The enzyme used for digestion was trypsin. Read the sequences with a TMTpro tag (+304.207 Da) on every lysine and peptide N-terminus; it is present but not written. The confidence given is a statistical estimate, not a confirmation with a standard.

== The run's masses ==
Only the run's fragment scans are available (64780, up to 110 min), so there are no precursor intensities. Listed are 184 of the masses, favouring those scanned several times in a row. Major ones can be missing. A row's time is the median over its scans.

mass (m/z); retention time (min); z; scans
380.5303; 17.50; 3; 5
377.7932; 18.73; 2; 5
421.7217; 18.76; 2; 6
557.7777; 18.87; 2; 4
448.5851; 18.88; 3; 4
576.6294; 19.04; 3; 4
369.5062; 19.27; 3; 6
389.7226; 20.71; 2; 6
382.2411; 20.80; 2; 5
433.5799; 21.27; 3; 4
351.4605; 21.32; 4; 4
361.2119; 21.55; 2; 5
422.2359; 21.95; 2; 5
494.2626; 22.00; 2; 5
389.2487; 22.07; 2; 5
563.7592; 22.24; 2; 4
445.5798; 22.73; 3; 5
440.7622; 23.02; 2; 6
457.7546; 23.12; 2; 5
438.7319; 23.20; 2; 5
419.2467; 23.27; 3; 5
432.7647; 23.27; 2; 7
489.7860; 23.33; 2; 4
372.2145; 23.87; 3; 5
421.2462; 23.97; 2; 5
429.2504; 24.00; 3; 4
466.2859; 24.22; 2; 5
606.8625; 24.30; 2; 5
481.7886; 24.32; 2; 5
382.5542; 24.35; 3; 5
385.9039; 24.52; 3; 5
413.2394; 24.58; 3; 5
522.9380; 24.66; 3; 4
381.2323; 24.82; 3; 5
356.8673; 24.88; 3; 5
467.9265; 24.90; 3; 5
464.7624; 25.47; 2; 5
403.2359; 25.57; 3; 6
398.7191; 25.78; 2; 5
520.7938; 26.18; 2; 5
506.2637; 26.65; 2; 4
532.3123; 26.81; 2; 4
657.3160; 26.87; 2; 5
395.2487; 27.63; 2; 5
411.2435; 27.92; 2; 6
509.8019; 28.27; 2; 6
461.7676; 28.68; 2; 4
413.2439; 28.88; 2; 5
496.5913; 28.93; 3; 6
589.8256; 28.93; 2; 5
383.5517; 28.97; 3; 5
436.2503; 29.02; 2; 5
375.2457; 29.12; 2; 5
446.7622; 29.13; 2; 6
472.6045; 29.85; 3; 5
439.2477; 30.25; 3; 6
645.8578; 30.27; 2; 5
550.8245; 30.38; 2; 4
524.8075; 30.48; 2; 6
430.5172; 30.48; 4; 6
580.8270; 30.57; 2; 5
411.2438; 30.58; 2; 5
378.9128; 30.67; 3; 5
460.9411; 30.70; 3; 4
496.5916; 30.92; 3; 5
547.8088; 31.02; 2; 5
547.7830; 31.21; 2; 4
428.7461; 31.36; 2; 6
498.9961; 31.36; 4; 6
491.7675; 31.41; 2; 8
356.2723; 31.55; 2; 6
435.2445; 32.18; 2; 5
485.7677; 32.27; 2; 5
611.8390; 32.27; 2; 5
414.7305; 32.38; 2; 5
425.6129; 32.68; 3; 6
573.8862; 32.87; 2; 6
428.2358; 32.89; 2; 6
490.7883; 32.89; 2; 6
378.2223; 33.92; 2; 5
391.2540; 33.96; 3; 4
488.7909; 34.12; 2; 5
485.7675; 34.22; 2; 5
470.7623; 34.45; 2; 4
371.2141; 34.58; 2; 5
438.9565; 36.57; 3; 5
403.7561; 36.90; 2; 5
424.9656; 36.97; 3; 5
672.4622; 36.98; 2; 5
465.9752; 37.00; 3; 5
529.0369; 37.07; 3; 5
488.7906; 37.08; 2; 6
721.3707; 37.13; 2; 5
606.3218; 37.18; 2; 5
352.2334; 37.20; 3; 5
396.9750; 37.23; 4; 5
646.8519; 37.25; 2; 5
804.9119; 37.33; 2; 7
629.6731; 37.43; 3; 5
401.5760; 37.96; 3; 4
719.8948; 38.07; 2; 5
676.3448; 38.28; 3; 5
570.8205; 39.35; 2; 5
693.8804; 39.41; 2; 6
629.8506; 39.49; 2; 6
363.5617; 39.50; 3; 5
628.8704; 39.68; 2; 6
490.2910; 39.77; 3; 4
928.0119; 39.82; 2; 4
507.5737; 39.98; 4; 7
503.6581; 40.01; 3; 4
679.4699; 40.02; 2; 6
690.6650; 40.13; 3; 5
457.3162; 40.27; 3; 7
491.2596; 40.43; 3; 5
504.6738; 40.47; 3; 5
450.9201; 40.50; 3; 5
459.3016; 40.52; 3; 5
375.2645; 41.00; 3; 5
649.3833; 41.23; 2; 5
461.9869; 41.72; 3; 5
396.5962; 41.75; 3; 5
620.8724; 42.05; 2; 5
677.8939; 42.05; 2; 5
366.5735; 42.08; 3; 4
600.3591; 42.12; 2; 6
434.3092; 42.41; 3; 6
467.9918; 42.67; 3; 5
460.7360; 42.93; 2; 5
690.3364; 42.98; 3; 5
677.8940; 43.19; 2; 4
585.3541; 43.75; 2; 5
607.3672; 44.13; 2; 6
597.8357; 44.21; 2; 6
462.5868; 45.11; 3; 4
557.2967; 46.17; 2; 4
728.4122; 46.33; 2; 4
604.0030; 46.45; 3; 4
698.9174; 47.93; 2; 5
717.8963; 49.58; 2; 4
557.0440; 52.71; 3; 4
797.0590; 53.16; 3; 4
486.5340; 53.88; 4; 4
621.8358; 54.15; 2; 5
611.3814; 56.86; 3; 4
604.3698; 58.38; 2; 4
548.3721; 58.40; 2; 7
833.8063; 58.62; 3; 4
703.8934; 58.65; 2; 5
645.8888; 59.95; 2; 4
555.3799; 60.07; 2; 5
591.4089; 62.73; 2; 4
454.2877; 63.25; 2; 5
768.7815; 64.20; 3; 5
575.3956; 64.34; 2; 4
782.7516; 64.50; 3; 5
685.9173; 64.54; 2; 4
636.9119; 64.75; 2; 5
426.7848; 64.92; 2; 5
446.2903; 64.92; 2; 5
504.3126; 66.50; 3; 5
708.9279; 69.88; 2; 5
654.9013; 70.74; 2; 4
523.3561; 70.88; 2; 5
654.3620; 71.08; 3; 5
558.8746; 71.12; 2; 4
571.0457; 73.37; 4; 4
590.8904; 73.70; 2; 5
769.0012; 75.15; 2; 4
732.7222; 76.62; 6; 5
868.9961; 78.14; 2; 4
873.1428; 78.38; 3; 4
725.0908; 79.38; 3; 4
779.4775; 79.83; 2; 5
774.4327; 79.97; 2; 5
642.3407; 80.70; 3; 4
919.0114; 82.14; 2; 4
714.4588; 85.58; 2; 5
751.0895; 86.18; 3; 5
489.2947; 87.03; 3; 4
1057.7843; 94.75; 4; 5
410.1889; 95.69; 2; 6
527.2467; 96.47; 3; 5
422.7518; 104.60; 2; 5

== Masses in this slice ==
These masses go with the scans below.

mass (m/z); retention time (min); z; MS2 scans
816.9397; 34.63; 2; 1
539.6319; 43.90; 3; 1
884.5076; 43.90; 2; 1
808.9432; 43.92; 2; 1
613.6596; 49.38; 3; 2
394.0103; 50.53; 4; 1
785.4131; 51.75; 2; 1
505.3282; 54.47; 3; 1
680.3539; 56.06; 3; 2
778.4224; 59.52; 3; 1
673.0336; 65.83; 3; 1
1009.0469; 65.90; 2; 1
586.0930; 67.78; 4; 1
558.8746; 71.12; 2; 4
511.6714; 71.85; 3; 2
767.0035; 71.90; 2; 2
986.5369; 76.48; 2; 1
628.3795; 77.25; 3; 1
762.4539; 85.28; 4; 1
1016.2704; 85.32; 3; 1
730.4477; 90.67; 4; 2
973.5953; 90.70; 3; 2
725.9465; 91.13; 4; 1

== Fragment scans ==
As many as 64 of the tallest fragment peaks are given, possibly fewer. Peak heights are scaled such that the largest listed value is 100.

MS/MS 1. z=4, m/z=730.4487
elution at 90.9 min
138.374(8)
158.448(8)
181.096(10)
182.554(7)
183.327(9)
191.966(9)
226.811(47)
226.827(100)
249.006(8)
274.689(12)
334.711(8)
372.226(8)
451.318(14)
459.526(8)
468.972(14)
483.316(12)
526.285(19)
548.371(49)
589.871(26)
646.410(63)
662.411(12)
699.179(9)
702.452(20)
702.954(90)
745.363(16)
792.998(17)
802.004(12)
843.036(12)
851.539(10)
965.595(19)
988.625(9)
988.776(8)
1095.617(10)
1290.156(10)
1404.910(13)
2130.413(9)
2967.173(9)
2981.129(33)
Peak assignments: [(702.954, "b8++"), (646.410, "b7++"), (548.371, "y2"), (589.871, "b6++"), (526.285, "int PTVLD"), (965.595, "b13++"), (792.998, "b10-H2O++"), (451.318, "y1"), (1404.910, "b8"), (483.316, "b3++"), (662.411, "y3"), (274.689, "y2++"), (802.004, "b10++"), (851.539, "b11++")]
Ranking: {"LKDGVGLLPTVLDVVENPK": "99%"}

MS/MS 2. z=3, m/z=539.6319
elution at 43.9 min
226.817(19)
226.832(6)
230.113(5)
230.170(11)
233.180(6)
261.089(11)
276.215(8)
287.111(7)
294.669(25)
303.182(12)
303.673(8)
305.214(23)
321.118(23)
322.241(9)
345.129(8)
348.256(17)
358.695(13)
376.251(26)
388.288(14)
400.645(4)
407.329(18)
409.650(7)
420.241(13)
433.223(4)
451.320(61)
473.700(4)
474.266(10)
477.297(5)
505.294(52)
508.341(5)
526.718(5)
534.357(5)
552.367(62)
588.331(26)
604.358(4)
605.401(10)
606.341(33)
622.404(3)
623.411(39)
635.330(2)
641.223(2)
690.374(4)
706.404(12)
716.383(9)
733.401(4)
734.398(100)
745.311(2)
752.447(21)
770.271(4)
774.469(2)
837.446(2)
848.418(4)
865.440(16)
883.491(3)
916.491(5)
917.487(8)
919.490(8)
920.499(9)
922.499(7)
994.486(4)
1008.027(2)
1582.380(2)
Peak assignments: [(734.398, "b4"), (552.367, "y2"), (451.320, "y1"), (505.294, "b2"), (623.411, "y3"), (606.341, "b3"), (376.251, "b1"), (588.331, "b3-H2O"), (305.214, "tag ion"), (752.447, "y4"), (348.256, "a1"), (865.440, "b5"), (706.404, "a4"), (261.089, "int ME"), (716.383, "b4-H2O"), (230.113, "int TQ"), (534.357, "y2-H2O"), (477.297, "a2"), (848.418, "b5-NH3"), (994.486, "b6"), (883.491, "y5"), (837.446, "a5")]
Ranking: {"AETQMEATK": "99%"}

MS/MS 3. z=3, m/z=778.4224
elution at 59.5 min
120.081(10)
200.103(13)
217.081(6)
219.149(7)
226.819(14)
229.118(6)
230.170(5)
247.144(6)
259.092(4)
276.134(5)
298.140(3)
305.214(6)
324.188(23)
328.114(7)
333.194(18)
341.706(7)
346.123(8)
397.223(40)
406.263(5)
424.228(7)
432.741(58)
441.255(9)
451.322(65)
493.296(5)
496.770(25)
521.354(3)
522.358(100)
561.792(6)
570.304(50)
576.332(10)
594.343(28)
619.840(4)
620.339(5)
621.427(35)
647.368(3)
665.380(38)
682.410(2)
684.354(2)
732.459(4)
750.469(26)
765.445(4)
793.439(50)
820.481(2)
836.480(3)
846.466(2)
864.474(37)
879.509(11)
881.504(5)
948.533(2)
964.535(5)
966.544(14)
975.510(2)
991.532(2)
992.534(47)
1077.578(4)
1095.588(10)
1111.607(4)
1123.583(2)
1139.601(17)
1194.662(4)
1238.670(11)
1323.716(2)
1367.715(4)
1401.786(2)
Peak assignments: [(522.358, "y2"), (451.322, "y1"), (793.439, "b5"), (992.534, "b7"), (665.380, "b4"), (864.474, "b6"), (621.427, "y3"), (594.343, "b3"), (750.469, "y4"), (1139.601, "b8"), (966.544, "y6"), (200.103, "int AQ"), (879.509, "y5"), (1238.670, "b9"), (576.332, "b3-H2O"), (1095.588, "y7"), (120.081, "immonium F"), (346.123, "int ESE"), (328.114, "int ESE-H2O"), (219.149, "int FV-CO"), (217.081, "int ES"), (305.214, "tag ion"), (229.118, "int VE"), (247.144, "int FV"), (964.535, "a7"), (493.296, "b2"), (406.263, "b1"), (276.134, "int QF"), (1111.607, "a8"), (259.092, "int EE"), (1367.715, "b10"), (765.445, "a5"), (1077.578, "y7-H2O"), (732.459, "y4-H2O"), (1194.662, "y8"), (647.368, "b4-H2O"), (836.480, "a6"), (948.533, "y6-H2O"), (975.510, "b7-NH3"), (1323.716, "y9-H2O"), (846.466, "b6-H2O")]
Ranking: {"TSTAQAQFVESEEVAK": "99%"}

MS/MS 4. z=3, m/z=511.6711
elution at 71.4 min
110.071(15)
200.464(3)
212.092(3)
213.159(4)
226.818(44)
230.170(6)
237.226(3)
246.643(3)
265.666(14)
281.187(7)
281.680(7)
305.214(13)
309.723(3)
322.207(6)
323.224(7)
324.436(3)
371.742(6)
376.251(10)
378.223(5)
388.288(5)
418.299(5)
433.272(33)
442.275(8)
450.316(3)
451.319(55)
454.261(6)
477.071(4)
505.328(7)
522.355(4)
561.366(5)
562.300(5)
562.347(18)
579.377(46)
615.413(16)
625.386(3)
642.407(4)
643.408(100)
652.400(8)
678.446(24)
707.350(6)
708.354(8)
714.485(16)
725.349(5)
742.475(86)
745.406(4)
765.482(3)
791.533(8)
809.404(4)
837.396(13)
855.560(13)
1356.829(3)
Peak assignments: [(643.408, "b4"), (742.475, "b5"), (451.319, "y1"), (579.377, "y2"), (433.272, "b2"), (678.446, "y3"), (562.347, "y2-NH3"), (714.485, "a5"), (615.413, "a4"), (305.214, "tag ion"), (855.560, "b6"), (376.251, "b1"), (791.533, "y4"), (281.680, "y2-NH3++"), (561.366, "y2-H2O"), (213.159, "int LV")]
Ranking: {"AGPLVIVQK": "99%"}

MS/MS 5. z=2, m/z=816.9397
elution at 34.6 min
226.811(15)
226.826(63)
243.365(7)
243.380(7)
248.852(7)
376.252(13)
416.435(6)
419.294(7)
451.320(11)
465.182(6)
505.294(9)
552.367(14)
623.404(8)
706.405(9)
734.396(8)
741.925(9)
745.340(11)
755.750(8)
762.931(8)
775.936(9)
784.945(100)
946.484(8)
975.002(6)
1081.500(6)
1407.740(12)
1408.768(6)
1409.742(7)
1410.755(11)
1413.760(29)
Relative to scan 2, this peptide measures about 15.99 Da heavier. The peaks in common include scan 2's b1, b2, b4, y1, y2 and y3.
Peak assignments: [(784.945, "precursor-CH4SO++"), (552.367, "y2"), (376.252, "b1"), (451.320, "y1"), (505.294, "b2"), (706.405, "a4"), (734.396, "b4"), (946.484, "b6-CH4SO"), (623.404, "y3")]
Ranking: {"AETQM[+15.9949]EATK": "99%"}

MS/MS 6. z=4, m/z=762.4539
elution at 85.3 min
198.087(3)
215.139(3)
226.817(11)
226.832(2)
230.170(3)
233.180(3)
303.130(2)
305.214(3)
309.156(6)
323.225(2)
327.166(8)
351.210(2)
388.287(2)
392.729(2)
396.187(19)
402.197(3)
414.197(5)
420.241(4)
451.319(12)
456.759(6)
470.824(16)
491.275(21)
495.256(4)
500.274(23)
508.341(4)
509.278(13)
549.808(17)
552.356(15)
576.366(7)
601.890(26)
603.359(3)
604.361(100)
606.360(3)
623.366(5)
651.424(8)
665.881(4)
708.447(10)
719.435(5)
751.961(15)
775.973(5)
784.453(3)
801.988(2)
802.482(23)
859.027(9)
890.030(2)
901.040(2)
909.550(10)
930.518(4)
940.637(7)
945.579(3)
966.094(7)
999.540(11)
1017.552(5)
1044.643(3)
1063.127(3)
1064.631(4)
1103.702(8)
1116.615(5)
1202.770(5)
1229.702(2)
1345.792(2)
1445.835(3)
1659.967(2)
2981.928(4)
Peak assignments: [(604.361, "b3"), (601.890, "y5++"), (802.482, "y9++"), (491.275, "b2"), (470.824, "y3++"), (552.356, "y4++"), (751.961, "y8++"), (451.319, "y1"), (999.540, "b7-H2O"), (909.550, "y11++"), (708.447, "y7++"), (859.027, "y10++"), (651.424, "y6++"), (1103.702, "y4"), (327.166, "int PTQ"), (576.366, "a3"), (940.637, "y3"), (966.094, "y12++"), (309.156, "int PTQ-H2O"), (1017.552, "b7"), (414.197, "int PTQS"), (1116.615, "b8"), (1202.770, "y5"), (420.241, "b1"), (930.518, "b6"), (784.453, "b5-H2O"), (215.139, "int LT"), (402.197, "int TSNV"), (305.214, "tag ion"), (1229.702, "b9"), (901.040, "y11-NH3++"), (303.130, "int TSN")]
Ranking: {"DAIPTQSVLTITSNVVYGKK": "99%"}

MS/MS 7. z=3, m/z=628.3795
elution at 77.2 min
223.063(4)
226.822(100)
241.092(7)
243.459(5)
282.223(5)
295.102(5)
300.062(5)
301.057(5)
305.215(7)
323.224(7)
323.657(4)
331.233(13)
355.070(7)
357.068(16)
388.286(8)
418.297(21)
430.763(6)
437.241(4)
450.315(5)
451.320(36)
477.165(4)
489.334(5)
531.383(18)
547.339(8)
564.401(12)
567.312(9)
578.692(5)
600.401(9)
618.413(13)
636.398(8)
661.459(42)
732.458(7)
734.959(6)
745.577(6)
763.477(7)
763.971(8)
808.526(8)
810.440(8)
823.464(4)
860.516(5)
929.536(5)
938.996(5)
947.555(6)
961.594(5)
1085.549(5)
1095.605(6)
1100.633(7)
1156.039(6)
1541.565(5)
Peak assignments: [(661.459, "y3"), (451.320, "y1"), (418.297, "b1"), (531.383, "b2"), (618.413, "b3"), (331.233, "y3++"), (564.401, "y2"), (600.401, "b3-H2O"), (808.526, "y4"), (305.215, "tag ion"), (732.458, "b4"), (947.555, "b6"), (929.536, "b6-H2O"), (860.516, "b5")]
Ranking: {"LLSNQSQFPLK": "99%"}

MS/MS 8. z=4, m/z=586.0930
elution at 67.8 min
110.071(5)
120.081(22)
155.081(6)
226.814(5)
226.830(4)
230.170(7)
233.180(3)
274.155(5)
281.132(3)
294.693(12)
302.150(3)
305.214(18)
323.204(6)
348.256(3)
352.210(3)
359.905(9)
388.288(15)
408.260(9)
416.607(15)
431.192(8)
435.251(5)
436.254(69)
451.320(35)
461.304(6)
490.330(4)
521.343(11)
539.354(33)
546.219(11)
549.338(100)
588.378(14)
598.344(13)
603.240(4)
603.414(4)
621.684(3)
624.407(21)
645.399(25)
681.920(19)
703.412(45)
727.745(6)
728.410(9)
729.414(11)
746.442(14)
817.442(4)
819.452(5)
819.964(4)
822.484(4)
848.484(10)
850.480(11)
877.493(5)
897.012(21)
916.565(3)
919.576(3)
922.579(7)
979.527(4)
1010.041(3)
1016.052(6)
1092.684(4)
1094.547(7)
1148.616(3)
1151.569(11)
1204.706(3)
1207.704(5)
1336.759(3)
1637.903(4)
Peak assignments: [(549.338, "b2"), (436.254, "b1"), (703.412, "b4"), (451.320, "y1"), (539.354, "y4++"), (645.399, "y3"), (120.081, "immonium F"), (624.407, "y6++"), (897.012, "y11++"), (681.920, "y7++"), (305.214, "tag ion"), (416.607, "y6+++"), (588.378, "y2"), (746.442, "y8++"), (598.344, "y11+++"), (294.693, "y2++"), (521.343, "a2"), (546.219, "int PGFED"), (850.480, "b5"), (1151.569, "b8"), (848.484, "y10++"), (408.260, "a1"), (359.905, "y4+++"), (431.192, "int PGFE"), (1094.547, "b7"), (155.081, "int PG"), (323.204, "y3++"), (877.493, "b11++"), (110.071, "immonium H"), (490.330, "int KG"), (979.527, "b6"), (822.484, "a5"), (603.240, "int PGFEDG"), (603.414, "int GIK"), (302.150, "int PGF")]
Ranking: {"MIPGFEDGIKGHK": "99%"}

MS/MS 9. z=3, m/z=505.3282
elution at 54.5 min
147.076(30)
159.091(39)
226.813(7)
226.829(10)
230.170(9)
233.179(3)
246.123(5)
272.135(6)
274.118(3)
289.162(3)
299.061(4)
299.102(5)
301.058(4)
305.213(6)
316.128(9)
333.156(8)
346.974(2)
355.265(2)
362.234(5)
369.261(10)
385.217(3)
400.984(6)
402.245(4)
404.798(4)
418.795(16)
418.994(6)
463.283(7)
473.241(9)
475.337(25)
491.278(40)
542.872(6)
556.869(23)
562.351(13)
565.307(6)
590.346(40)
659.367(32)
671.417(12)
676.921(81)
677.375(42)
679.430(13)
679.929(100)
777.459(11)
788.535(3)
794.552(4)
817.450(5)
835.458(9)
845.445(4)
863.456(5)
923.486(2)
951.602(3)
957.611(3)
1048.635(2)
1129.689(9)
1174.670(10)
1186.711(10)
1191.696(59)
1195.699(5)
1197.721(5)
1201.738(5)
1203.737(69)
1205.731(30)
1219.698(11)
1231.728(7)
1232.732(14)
Peak assignments: [(475.337, "b3++"), (556.869, "b4++"), (418.795, "b2++"), (777.459, "y6"), (369.261, "b1++"), (565.307, "y4"), (272.135, "y2-NH3"), (305.213, "tag ion"), (402.245, "y3"), (289.162, "y2"), (385.217, "y3-NH3")]
Ranking: {"KVIYLNR": "75%"}

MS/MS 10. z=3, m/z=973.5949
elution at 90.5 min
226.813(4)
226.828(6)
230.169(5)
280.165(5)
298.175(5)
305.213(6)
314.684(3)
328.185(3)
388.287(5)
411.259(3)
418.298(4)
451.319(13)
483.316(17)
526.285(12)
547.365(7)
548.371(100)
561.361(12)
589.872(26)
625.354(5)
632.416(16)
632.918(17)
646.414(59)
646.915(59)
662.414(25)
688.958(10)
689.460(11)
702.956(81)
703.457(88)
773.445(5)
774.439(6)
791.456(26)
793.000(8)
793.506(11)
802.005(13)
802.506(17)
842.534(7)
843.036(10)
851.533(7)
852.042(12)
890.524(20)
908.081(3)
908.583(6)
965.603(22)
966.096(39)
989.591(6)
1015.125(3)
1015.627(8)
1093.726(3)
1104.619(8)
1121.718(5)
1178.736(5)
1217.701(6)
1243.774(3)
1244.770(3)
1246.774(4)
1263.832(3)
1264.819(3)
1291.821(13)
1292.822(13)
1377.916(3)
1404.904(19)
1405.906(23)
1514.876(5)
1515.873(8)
The same neutral mass as scan 1, at another charge and at about the same time. Recurring here: that scan's b8, b8++, b10++, b11++, b13++, y1, y2 and y3.
Peak assignments: [(548.371, "y2"), (703.457, "b8++ isotope"), (702.956, "b8++"), (646.915, "b7++ isotope"), (646.414, "b7++"), (966.096, "b13++ isotope"), (791.456, "y4"), (589.872, "b6++"), (662.414, "y3"), (1405.906, "b8 isotope"), (965.603, "b13++"), (890.524, "y5"), (1404.904, "b8"), (802.506, "b10++ isotope"), (483.316, "b3++"), (451.319, "y1"), (1292.822, "b7 isotope"), (802.005, "b10++"), (1291.821, "b7"), (526.285, "int PTVLD"), (561.361, "b5++"), (852.042, "b11++ isotope"), (793.506, "b10-H2O++ isotope"), (843.036, "b11-H2O++ isotope"), (1515.873, "y11 isotope"), (793.000, "b10-H2O++"), (1104.619, "y7"), (842.534, "b11-H2O++"), (851.533, "b11++"), (989.591, "y6"), (908.583, "b12++ isotope"), (1217.701, "y8"), (305.213, "tag ion"), (298.175, "int PTV"), (773.445, "y4-H2O"), (280.165, "int PTV-H2O"), (1514.876, "y11"), (625.354, "int PTVLDV"), (1121.718, "b5"), (1178.736, "b6"), (418.298, "b1"), (1263.832, "a7"), (908.081, "b12++"), (328.185, "int VLD"), (411.259, "int LPTV"), (1015.125, "b14++"), (1093.726, "a5")]
Ranking: {"LKDGVGLLPTVLDVVENPK": "99%"}

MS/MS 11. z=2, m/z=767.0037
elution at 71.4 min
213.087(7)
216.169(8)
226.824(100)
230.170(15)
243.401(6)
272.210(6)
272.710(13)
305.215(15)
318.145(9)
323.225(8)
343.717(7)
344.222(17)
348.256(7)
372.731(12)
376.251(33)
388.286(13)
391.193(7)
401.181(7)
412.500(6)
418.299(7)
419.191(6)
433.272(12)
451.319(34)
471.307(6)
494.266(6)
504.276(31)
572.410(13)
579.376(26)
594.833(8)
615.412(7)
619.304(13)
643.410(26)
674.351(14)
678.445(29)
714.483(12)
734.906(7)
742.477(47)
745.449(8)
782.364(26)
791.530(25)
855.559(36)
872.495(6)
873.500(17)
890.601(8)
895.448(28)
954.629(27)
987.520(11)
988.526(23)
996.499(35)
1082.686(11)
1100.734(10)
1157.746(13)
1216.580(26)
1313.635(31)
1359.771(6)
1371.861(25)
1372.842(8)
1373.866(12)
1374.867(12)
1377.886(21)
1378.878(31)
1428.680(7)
Same neutral mass as scan 4, at another charge and at about the same time. Shared peaks include scan 4's b2, b4, b5, b6, y1, y2, y3 and y4.
Peak assignments: [(742.477, "b5"), (855.559, "b6"), (451.319, "y1"), (376.251, "b1"), (678.445, "y3"), (954.629, "b7"), (579.376, "y2"), (643.410, "b4"), (791.530, "y4"), (305.215, "tag ion"), (1157.746, "y8"), (433.272, "b2"), (714.483, "a5"), (1082.686, "b8"), (1100.734, "y7"), (890.601, "y5"), (348.256, "a1"), (615.412, "a4")]
Ranking: {"AGPLVIVQK": "99%"}

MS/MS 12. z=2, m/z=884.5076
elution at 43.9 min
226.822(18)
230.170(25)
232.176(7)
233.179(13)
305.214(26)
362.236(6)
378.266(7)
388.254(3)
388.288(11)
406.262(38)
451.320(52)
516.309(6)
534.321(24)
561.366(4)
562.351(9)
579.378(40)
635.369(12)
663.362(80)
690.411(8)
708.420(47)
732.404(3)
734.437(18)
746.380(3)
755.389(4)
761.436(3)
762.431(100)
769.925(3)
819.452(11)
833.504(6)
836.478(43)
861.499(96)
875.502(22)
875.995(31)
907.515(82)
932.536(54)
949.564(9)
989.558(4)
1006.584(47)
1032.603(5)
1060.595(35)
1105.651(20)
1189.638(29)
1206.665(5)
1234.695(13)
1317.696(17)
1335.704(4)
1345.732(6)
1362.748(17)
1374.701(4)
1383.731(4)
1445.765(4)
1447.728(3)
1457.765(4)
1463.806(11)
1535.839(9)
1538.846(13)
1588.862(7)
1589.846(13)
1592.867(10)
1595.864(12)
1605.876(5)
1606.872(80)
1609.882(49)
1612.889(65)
Peak assignments: [(762.431, "b4"), (861.499, "b5"), (907.515, "y5"), (663.362, "b3"), (932.536, "b6"), (451.320, "y1"), (708.420, "y3"), (1006.584, "y6"), (836.478, "y4"), (579.378, "y2"), (406.262, "b1"), (1060.595, "b7"), (875.995, "precursor-NH3++"), (1189.638, "b8"), (305.214, "tag ion"), (534.321, "b2"), (875.502, "precursor-H2O++"), (1105.651, "y7"), (734.437, "a4"), (1317.696, "b9"), (1362.748, "y9"), (1234.695, "y8"), (635.369, "a3"), (819.452, "y4-NH3"), (562.351, "y2-NH3"), (690.411, "y3-H2O"), (378.266, "a1"), (833.504, "a5"), (516.309, "b2-H2O"), (1345.732, "y9-NH3"), (1032.603, "a7"), (561.366, "y2-H2O"), (989.558, "y6-NH3")]
Ranking: {"TQEVVAQEQK": "99%"}

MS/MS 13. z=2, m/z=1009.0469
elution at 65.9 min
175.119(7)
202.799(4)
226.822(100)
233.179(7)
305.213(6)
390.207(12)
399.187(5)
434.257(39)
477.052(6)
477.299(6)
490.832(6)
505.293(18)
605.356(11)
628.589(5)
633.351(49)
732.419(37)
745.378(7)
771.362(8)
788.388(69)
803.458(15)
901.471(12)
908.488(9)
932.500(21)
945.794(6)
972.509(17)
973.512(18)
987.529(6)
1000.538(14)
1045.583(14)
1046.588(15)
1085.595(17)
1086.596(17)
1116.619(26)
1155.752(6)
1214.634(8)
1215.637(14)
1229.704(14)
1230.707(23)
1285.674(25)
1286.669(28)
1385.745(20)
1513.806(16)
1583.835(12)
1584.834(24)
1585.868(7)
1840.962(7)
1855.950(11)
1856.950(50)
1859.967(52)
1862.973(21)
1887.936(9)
Peak assignments: [(788.388, "y7"), (633.351, "b3"), (434.257, "b1"), (732.419, "b4"), (1286.669, "y12 isotope"), (1116.619, "b8"), (1285.674, "y12"), (932.500, "b6"), (973.512, "y9 isotope"), (505.293, "b2"), (1086.596, "y10 isotope"), (1085.595, "y10"), (972.509, "y9"), (1046.588, "b7 isotope"), (803.458, "b5"), (1229.704, "b9"), (1045.583, "b7"), (1000.538, "precursor-NH3++"), (901.471, "y8"), (390.207, "y3"), (1583.835, "y15"), (605.356, "a3"), (771.362, "y7-NH3"), (1214.634, "y11"), (175.119, "y1"), (305.213, "tag ion"), (477.299, "a2"), (399.187, "int PTAE")]
Ranking: {"EAQVAELAIPTAESQR": "99%"}

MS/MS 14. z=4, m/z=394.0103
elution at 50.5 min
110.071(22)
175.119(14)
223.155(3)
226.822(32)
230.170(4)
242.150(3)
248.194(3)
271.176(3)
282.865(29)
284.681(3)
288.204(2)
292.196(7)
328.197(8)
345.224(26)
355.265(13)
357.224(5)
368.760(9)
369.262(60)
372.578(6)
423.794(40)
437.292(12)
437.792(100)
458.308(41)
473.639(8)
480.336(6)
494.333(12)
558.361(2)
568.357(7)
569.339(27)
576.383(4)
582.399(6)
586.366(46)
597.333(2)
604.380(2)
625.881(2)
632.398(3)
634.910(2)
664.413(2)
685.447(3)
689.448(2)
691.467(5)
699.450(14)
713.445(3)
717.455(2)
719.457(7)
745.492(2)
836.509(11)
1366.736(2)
Peak assignments: [(437.792, "b2++"), (369.262, "b1++"), (586.366, "y5"), (458.308, "y4"), (569.339, "y5-NH3"), (345.224, "y3"), (110.071, "immonium H"), (175.119, "y1"), (699.450, "y6"), (494.333, "b3++"), (836.509, "y7"), (328.197, "y3-NH3"), (292.196, "b2+++"), (372.578, "b4+++"), (271.176, "y2-NH3"), (242.150, "int IQ"), (288.204, "y2"), (558.361, "b4++")]
Ranking: {"KHIQLGLR": "99%"}

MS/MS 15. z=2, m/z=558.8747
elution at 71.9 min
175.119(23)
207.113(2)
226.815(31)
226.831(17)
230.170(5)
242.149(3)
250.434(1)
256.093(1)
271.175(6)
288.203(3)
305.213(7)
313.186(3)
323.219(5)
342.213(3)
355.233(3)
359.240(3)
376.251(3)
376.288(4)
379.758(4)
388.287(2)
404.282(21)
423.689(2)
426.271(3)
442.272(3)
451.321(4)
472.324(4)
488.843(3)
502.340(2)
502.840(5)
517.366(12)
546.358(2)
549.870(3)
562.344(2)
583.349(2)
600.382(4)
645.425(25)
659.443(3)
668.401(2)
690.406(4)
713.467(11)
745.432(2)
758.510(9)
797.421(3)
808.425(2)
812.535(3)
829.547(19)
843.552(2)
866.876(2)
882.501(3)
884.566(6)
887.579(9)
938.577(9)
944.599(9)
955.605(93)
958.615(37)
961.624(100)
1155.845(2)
Peak assignments: [(645.425, "b3"), (175.119, "y1"), (404.282, "b1"), (829.547, "b5"), (517.366, "b2"), (713.467, "y6"), (758.510, "b4"), (305.213, "tag ion"), (271.175, "y2-NH3"), (600.382, "y5"), (376.288, "a1"), (472.324, "y4"), (313.186, "int QLA"), (426.271, "int IQLA"), (355.233, "int IQL"), (342.213, "y3-NH3"), (549.870, "precursor-H2O++"), (359.240, "y3"), (288.203, "y2")]
Ranking: {"VIQLAIR": "99%"}

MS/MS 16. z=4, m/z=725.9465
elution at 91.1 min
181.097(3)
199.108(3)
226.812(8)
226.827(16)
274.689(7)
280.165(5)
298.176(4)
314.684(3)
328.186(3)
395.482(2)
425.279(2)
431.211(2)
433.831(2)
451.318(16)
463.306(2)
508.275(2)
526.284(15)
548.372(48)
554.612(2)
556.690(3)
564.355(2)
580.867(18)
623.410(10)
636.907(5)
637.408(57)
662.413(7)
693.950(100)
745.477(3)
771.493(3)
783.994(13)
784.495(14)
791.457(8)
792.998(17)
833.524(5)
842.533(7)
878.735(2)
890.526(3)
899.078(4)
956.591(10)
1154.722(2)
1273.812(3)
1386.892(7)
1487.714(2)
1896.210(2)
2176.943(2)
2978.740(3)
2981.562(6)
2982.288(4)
Against scan 10, this peptide measures about 18.01 Da lighter. The peaks in common include scan 10's y1, y2, y3, y4 and y5. Moved by the same mass, divided by the ion's charge: that scan's b6++ to 580.867, b7 to 1273.812, b7++ to 637.408, b8 to 1386.892, b8++ to 693.950.
Peak assignments: [(693.950, "b8++"), (637.408, "b7++"), (548.372, "y2"), (580.867, "b6++"), (792.998, "b10++"), (451.318, "y1"), (526.284, "int PTVLD"), (784.495, "b10-NH3++"), (783.994, "b10-H2O++"), (956.591, "b13++"), (791.457, "y4"), (274.689, "y2++"), (662.413, "y3"), (1386.892, "b8"), (842.533, "b11++"), (280.165, "int PTV-H2O"), (833.524, "b11-H2O++"), (899.078, "b12++"), (298.176, "int PTV"), (328.186, "int VLD"), (890.526, "y5"), (181.097, "int PT-H2O"), (199.108, "int PT"), (1273.812, "b7")]
Ranking: {"LKD[-18.0106]GVGLLPTVLDVVENPK": "85%"}

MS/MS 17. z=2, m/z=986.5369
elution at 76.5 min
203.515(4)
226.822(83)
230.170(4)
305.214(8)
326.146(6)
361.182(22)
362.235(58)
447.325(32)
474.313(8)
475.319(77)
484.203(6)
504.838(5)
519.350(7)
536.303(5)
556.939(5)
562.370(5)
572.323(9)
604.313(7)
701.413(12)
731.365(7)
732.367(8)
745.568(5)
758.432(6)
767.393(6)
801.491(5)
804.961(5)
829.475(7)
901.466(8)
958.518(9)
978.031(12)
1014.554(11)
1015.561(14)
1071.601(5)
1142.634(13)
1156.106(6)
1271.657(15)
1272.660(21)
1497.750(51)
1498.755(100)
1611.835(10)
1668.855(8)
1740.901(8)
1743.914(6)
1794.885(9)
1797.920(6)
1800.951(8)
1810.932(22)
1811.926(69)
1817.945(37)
Peak assignments: [(475.319, "b2"), (362.235, "b1"), (1497.750, "y14"), (447.325, "a2"), (361.182, "y3"), (1272.660, "y12 isotope"), (1271.657, "y12"), (1142.634, "b9"), (701.413, "b4"), (1014.554, "y9"), (958.518, "b7"), (901.466, "y8"), (305.214, "tag ion"), (731.365, "y6"), (829.475, "b6"), (484.203, "int PEGAE"), (758.432, "b5"), (1071.601, "b8")]
Ranking: {"GLPEGAEIAVQLEGER": "99%"}

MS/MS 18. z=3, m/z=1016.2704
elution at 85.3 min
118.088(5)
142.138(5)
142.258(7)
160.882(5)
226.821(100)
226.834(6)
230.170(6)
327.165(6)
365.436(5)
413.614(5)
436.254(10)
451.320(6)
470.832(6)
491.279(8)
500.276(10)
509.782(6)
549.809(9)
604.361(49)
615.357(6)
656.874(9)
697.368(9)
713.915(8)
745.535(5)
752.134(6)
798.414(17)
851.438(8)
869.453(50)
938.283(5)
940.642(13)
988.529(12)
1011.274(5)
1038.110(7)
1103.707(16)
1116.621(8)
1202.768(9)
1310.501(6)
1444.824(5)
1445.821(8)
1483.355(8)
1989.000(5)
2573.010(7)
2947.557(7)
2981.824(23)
The same neutral mass as scan 6, in a different charge state and at about the same time. The peaks in common include that scan's b2, b3, b8, y1, y3, y4 and y5.
Peak assignments: [(604.361, "b3"), (1103.707, "y4"), (940.642, "y3"), (1202.768, "y5"), (491.279, "b2"), (1116.621, "b8"), (327.165, "int PTQ"), (451.320, "y1")]
Ranking: {"DAIPTQSVLTITSNVVYGKK": "90%"}

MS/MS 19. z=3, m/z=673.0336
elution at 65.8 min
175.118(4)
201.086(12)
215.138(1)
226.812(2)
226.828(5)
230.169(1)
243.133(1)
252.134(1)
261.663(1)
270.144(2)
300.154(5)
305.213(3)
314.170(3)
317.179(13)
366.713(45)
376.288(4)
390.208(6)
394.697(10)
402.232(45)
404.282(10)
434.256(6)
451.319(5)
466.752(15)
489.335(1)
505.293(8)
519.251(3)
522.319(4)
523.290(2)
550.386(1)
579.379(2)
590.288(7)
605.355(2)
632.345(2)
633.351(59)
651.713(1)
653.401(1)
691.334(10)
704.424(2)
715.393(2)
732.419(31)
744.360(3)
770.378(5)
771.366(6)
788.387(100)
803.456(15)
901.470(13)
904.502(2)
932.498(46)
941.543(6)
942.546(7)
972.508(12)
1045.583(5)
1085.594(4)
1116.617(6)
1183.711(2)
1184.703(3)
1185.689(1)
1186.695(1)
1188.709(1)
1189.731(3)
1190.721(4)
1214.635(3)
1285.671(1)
The same neutral mass as scan 13, at another charge and at about the same time. The peaks in common include that scan's y1, y3, y7, y8, y9, y10, y11 and y12.
Peak assignments: [(788.387, "y7"), (633.351, "b3"), (932.498, "b6"), (732.419, "b4"), (803.456, "b5"), (901.470, "y8"), (972.508, "y9"), (201.086, "int AE"), (394.697, "y7++"), (691.334, "y6"), (505.293, "b2"), (590.288, "y5"), (1116.617, "b8"), (390.208, "y3"), (434.256, "b1"), (771.366, "y7-NH3"), (770.378, "y7-H2O"), (1045.583, "b7"), (300.154, "int VAE"), (175.118, "y1"), (1085.594, "y10"), (314.170, "int AEL"), (305.213, "tag ion"), (1214.635, "y11"), (519.251, "y4"), (605.355, "a3"), (715.393, "b4-NH3"), (904.502, "a6"), (704.424, "a4"), (270.144, "int PTA"), (252.134, "int PTA-H2O"), (243.133, "int EL"), (1285.671, "y12"), (215.138, "int EL-CO")]
Ranking: {"EAQVAELAIPTAESQR": "99%"}

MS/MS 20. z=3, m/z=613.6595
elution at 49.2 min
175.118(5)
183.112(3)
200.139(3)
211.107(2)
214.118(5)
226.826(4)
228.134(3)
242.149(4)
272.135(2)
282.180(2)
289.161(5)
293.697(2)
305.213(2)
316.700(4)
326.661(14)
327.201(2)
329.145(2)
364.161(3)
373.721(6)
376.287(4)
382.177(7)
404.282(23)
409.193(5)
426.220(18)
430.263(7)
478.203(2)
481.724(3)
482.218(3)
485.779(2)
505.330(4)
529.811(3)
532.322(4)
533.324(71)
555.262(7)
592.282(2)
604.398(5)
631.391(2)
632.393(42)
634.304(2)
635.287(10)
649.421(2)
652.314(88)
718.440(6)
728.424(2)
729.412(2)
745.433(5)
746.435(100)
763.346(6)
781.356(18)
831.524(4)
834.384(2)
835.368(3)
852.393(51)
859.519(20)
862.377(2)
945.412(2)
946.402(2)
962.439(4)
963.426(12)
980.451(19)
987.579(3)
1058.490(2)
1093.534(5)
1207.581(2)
Peak assignments: [(746.435, "b4"), (652.314, "y5"), (533.324, "b2"), (852.393, "y7"), (632.393, "b3"), (404.282, "b1"), (859.519, "b5"), (980.451, "y8"), (426.220, "y3"), (781.356, "y6"), (326.661, "y5++"), (963.426, "y8-NH3"), (635.287, "y5-NH3"), (382.177, "y6-H2O++"), (555.262, "y4"), (718.440, "a4"), (763.346, "y6-H2O"), (604.398, "a3"), (409.193, "y3-NH3"), (175.118, "y1"), (214.118, "int VN"), (1093.534, "y9"), (289.161, "y2"), (962.439, "y8-H2O"), (242.149, "int LQ"), (376.287, "a1"), (831.524, "a5"), (505.330, "a2"), (482.218, "y8-NH3++"), (987.579, "b6"), (835.368, "y7-NH3"), (481.724, "y8-H2O++"), (228.134, "int NL"), (364.161, "int PEH"), (200.139, "int NL-CO"), (834.384, "y7-H2O"), (272.135, "y2-NH3"), (478.203, "int PEHN"), (305.213, "tag ion"), (1207.581, "y10"), (329.145, "int QAE"), (729.412, "b4-NH3"), (327.201, "int VNL"), (634.304, "y5-H2O"), (728.424, "b4-H2O")]
Ranking: {"VEVNLQAEPEHNR": "99%"}

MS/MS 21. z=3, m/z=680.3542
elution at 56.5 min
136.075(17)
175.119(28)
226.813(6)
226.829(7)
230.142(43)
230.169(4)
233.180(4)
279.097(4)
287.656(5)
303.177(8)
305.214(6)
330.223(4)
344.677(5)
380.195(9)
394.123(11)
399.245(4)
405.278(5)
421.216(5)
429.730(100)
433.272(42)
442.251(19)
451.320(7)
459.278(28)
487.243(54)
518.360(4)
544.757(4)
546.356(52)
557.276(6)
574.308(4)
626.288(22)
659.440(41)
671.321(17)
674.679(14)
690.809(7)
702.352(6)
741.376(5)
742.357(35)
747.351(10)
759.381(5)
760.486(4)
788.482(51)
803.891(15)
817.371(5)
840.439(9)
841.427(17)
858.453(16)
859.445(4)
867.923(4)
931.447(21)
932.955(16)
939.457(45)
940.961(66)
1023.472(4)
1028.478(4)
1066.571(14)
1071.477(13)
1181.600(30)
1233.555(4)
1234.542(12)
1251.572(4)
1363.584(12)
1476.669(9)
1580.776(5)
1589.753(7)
Peak assignments: [(429.730, "y7++"), (487.243, "y8++"), (546.356, "b2"), (788.482, "b4"), (230.142, "y3++"), (433.272, "b1"), (659.440, "b3"), (742.357, "y6-NH3"), (1181.600, "b7"), (175.119, "y1"), (459.278, "y3"), (626.288, "y10++"), (442.251, "y3-NH3"), (841.427, "y7-NH3"), (136.075, "immonium Y"), (671.321, "y5-NH3"), (858.453, "y7"), (803.891, "y13++"), (674.679, "precursor-NH3+++"), (1066.571, "b6"), (1071.477, "y9-NH3"), (1363.584, "y11-NH3"), (1234.542, "y10-NH3"), (394.123, "int YDD"), (747.351, "y12++"), (380.195, "y6++"), (840.439, "y7-H2O"), (1476.669, "y12-NH3"), (690.809, "y11++"), (1589.753, "y13-NH3"), (557.276, "y4-NH3"), (305.214, "tag ion"), (759.381, "y6"), (741.376, "y6-H2O"), (405.278, "a1"), (344.677, "y5++"), (421.216, "y7-NH3++"), (287.656, "y4++"), (1580.776, "b11"), (1251.572, "y10"), (1233.555, "y10-H2O"), (518.360, "a2"), (760.486, "a4"), (279.097, "int YD"), (544.757, "y9++"), (574.308, "y4")]
Ranking: {"QLLEYDDVANDQRR": "99%"}

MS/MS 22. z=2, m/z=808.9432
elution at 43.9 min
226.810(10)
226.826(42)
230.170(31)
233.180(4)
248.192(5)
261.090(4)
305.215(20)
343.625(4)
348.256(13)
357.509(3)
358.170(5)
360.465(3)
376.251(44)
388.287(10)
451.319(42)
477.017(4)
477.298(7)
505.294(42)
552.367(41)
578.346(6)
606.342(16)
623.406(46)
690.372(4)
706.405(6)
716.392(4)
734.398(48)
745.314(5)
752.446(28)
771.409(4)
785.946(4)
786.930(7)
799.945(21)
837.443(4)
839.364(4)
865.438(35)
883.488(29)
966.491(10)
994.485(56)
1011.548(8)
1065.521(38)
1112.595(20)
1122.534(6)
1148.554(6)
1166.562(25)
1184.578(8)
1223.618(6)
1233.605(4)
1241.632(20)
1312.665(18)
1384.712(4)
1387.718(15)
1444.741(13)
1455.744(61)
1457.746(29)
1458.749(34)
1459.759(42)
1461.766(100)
Same neutral mass as scan 2, at another charge and at about the same time. The peaks in common include scan 2's b4, b5, b6, y1, y2, y3, y4 and y5.
Peak assignments: [(994.485, "b6"), (734.398, "b4"), (623.406, "y3"), (376.251, "b1"), (505.294, "b2"), (451.319, "y1"), (552.367, "y2"), (1065.521, "b7"), (865.438, "b5"), (883.488, "y5"), (752.446, "y4"), (1166.562, "b8"), (799.945, "precursor-H2O++"), (305.215, "tag ion"), (1241.632, "y8"), (1112.595, "y7"), (606.342, "b3"), (348.256, "a1"), (966.491, "a6"), (1011.548, "y6"), (477.298, "a2"), (706.405, "a4"), (1148.554, "b8-H2O"), (1223.618, "y8-H2O"), (578.346, "a3"), (837.443, "a5"), (716.392, "b4-H2O"), (261.090, "int ME")]
Ranking: {"AETQMEATK": "99%"}

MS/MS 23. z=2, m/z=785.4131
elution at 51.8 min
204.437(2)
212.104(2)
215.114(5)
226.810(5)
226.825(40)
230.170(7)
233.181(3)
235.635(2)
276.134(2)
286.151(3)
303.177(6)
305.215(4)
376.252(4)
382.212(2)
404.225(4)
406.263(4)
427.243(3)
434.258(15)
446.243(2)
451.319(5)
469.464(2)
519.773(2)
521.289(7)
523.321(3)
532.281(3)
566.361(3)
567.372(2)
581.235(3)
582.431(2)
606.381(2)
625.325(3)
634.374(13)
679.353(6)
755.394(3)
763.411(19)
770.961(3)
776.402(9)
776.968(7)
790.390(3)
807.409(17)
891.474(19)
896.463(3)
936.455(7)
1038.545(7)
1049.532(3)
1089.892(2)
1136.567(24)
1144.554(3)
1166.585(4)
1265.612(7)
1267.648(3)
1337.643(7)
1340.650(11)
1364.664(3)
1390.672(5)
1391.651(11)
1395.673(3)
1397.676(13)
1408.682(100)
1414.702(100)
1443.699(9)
Peak assignments: [(1136.567, "y10"), (763.411, "b4"), (891.474, "b5"), (807.409, "y7"), (434.258, "b1"), (634.374, "b3"), (776.402, "precursor-H2O++"), (521.289, "b2"), (936.455, "y8"), (1038.545, "b6"), (679.353, "y6"), (303.177, "y3"), (215.114, "y2-NH3"), (406.263, "a1"), (404.225, "y4"), (305.215, "tag ion"), (790.390, "y7-NH3"), (286.151, "y3-NH3"), (532.281, "y5"), (1267.648, "b8"), (1049.532, "y9"), (606.381, "a3")]
Ranking: {"ESIEQFQTAGR": "99%"}

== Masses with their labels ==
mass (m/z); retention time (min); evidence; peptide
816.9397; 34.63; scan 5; AETQM[+15.9949]EATK
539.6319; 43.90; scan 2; AETQMEATK
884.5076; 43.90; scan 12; TQEVVAQEQK
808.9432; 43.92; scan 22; AETQMEATK
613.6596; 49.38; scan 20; VEVNLQAEPEHNR
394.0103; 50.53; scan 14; KHIQLGLR
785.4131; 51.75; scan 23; ESIEQFQTAGR
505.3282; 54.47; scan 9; KVIYLNR (uncertain)
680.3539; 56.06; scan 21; QLLEYDDVANDQRR
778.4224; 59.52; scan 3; TSTAQAQFVESEEVAK
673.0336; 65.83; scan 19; EAQVAELAIPTAESQR
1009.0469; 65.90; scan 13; EAQVAELAIPTAESQR
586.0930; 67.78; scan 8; MIPGFEDGIKGHK
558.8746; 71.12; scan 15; VIQLAIR
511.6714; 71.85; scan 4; AGPLVIVQK
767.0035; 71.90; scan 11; AGPLVIVQK
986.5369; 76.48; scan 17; GLPEGAEIAVQLEGER
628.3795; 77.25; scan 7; LLSNQSQFPLK
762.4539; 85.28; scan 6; DAIPTQSVLTITSNVVYGKK
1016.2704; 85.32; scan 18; DAIPTQSVLTITSNVVYGKK
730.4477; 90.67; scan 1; LKDGVGLLPTVLDVVENPK
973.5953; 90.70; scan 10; LKDGVGLLPTVLDVVENPK
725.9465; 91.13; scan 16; LKD[-18.0106]GVGLLPTVLDVVENPK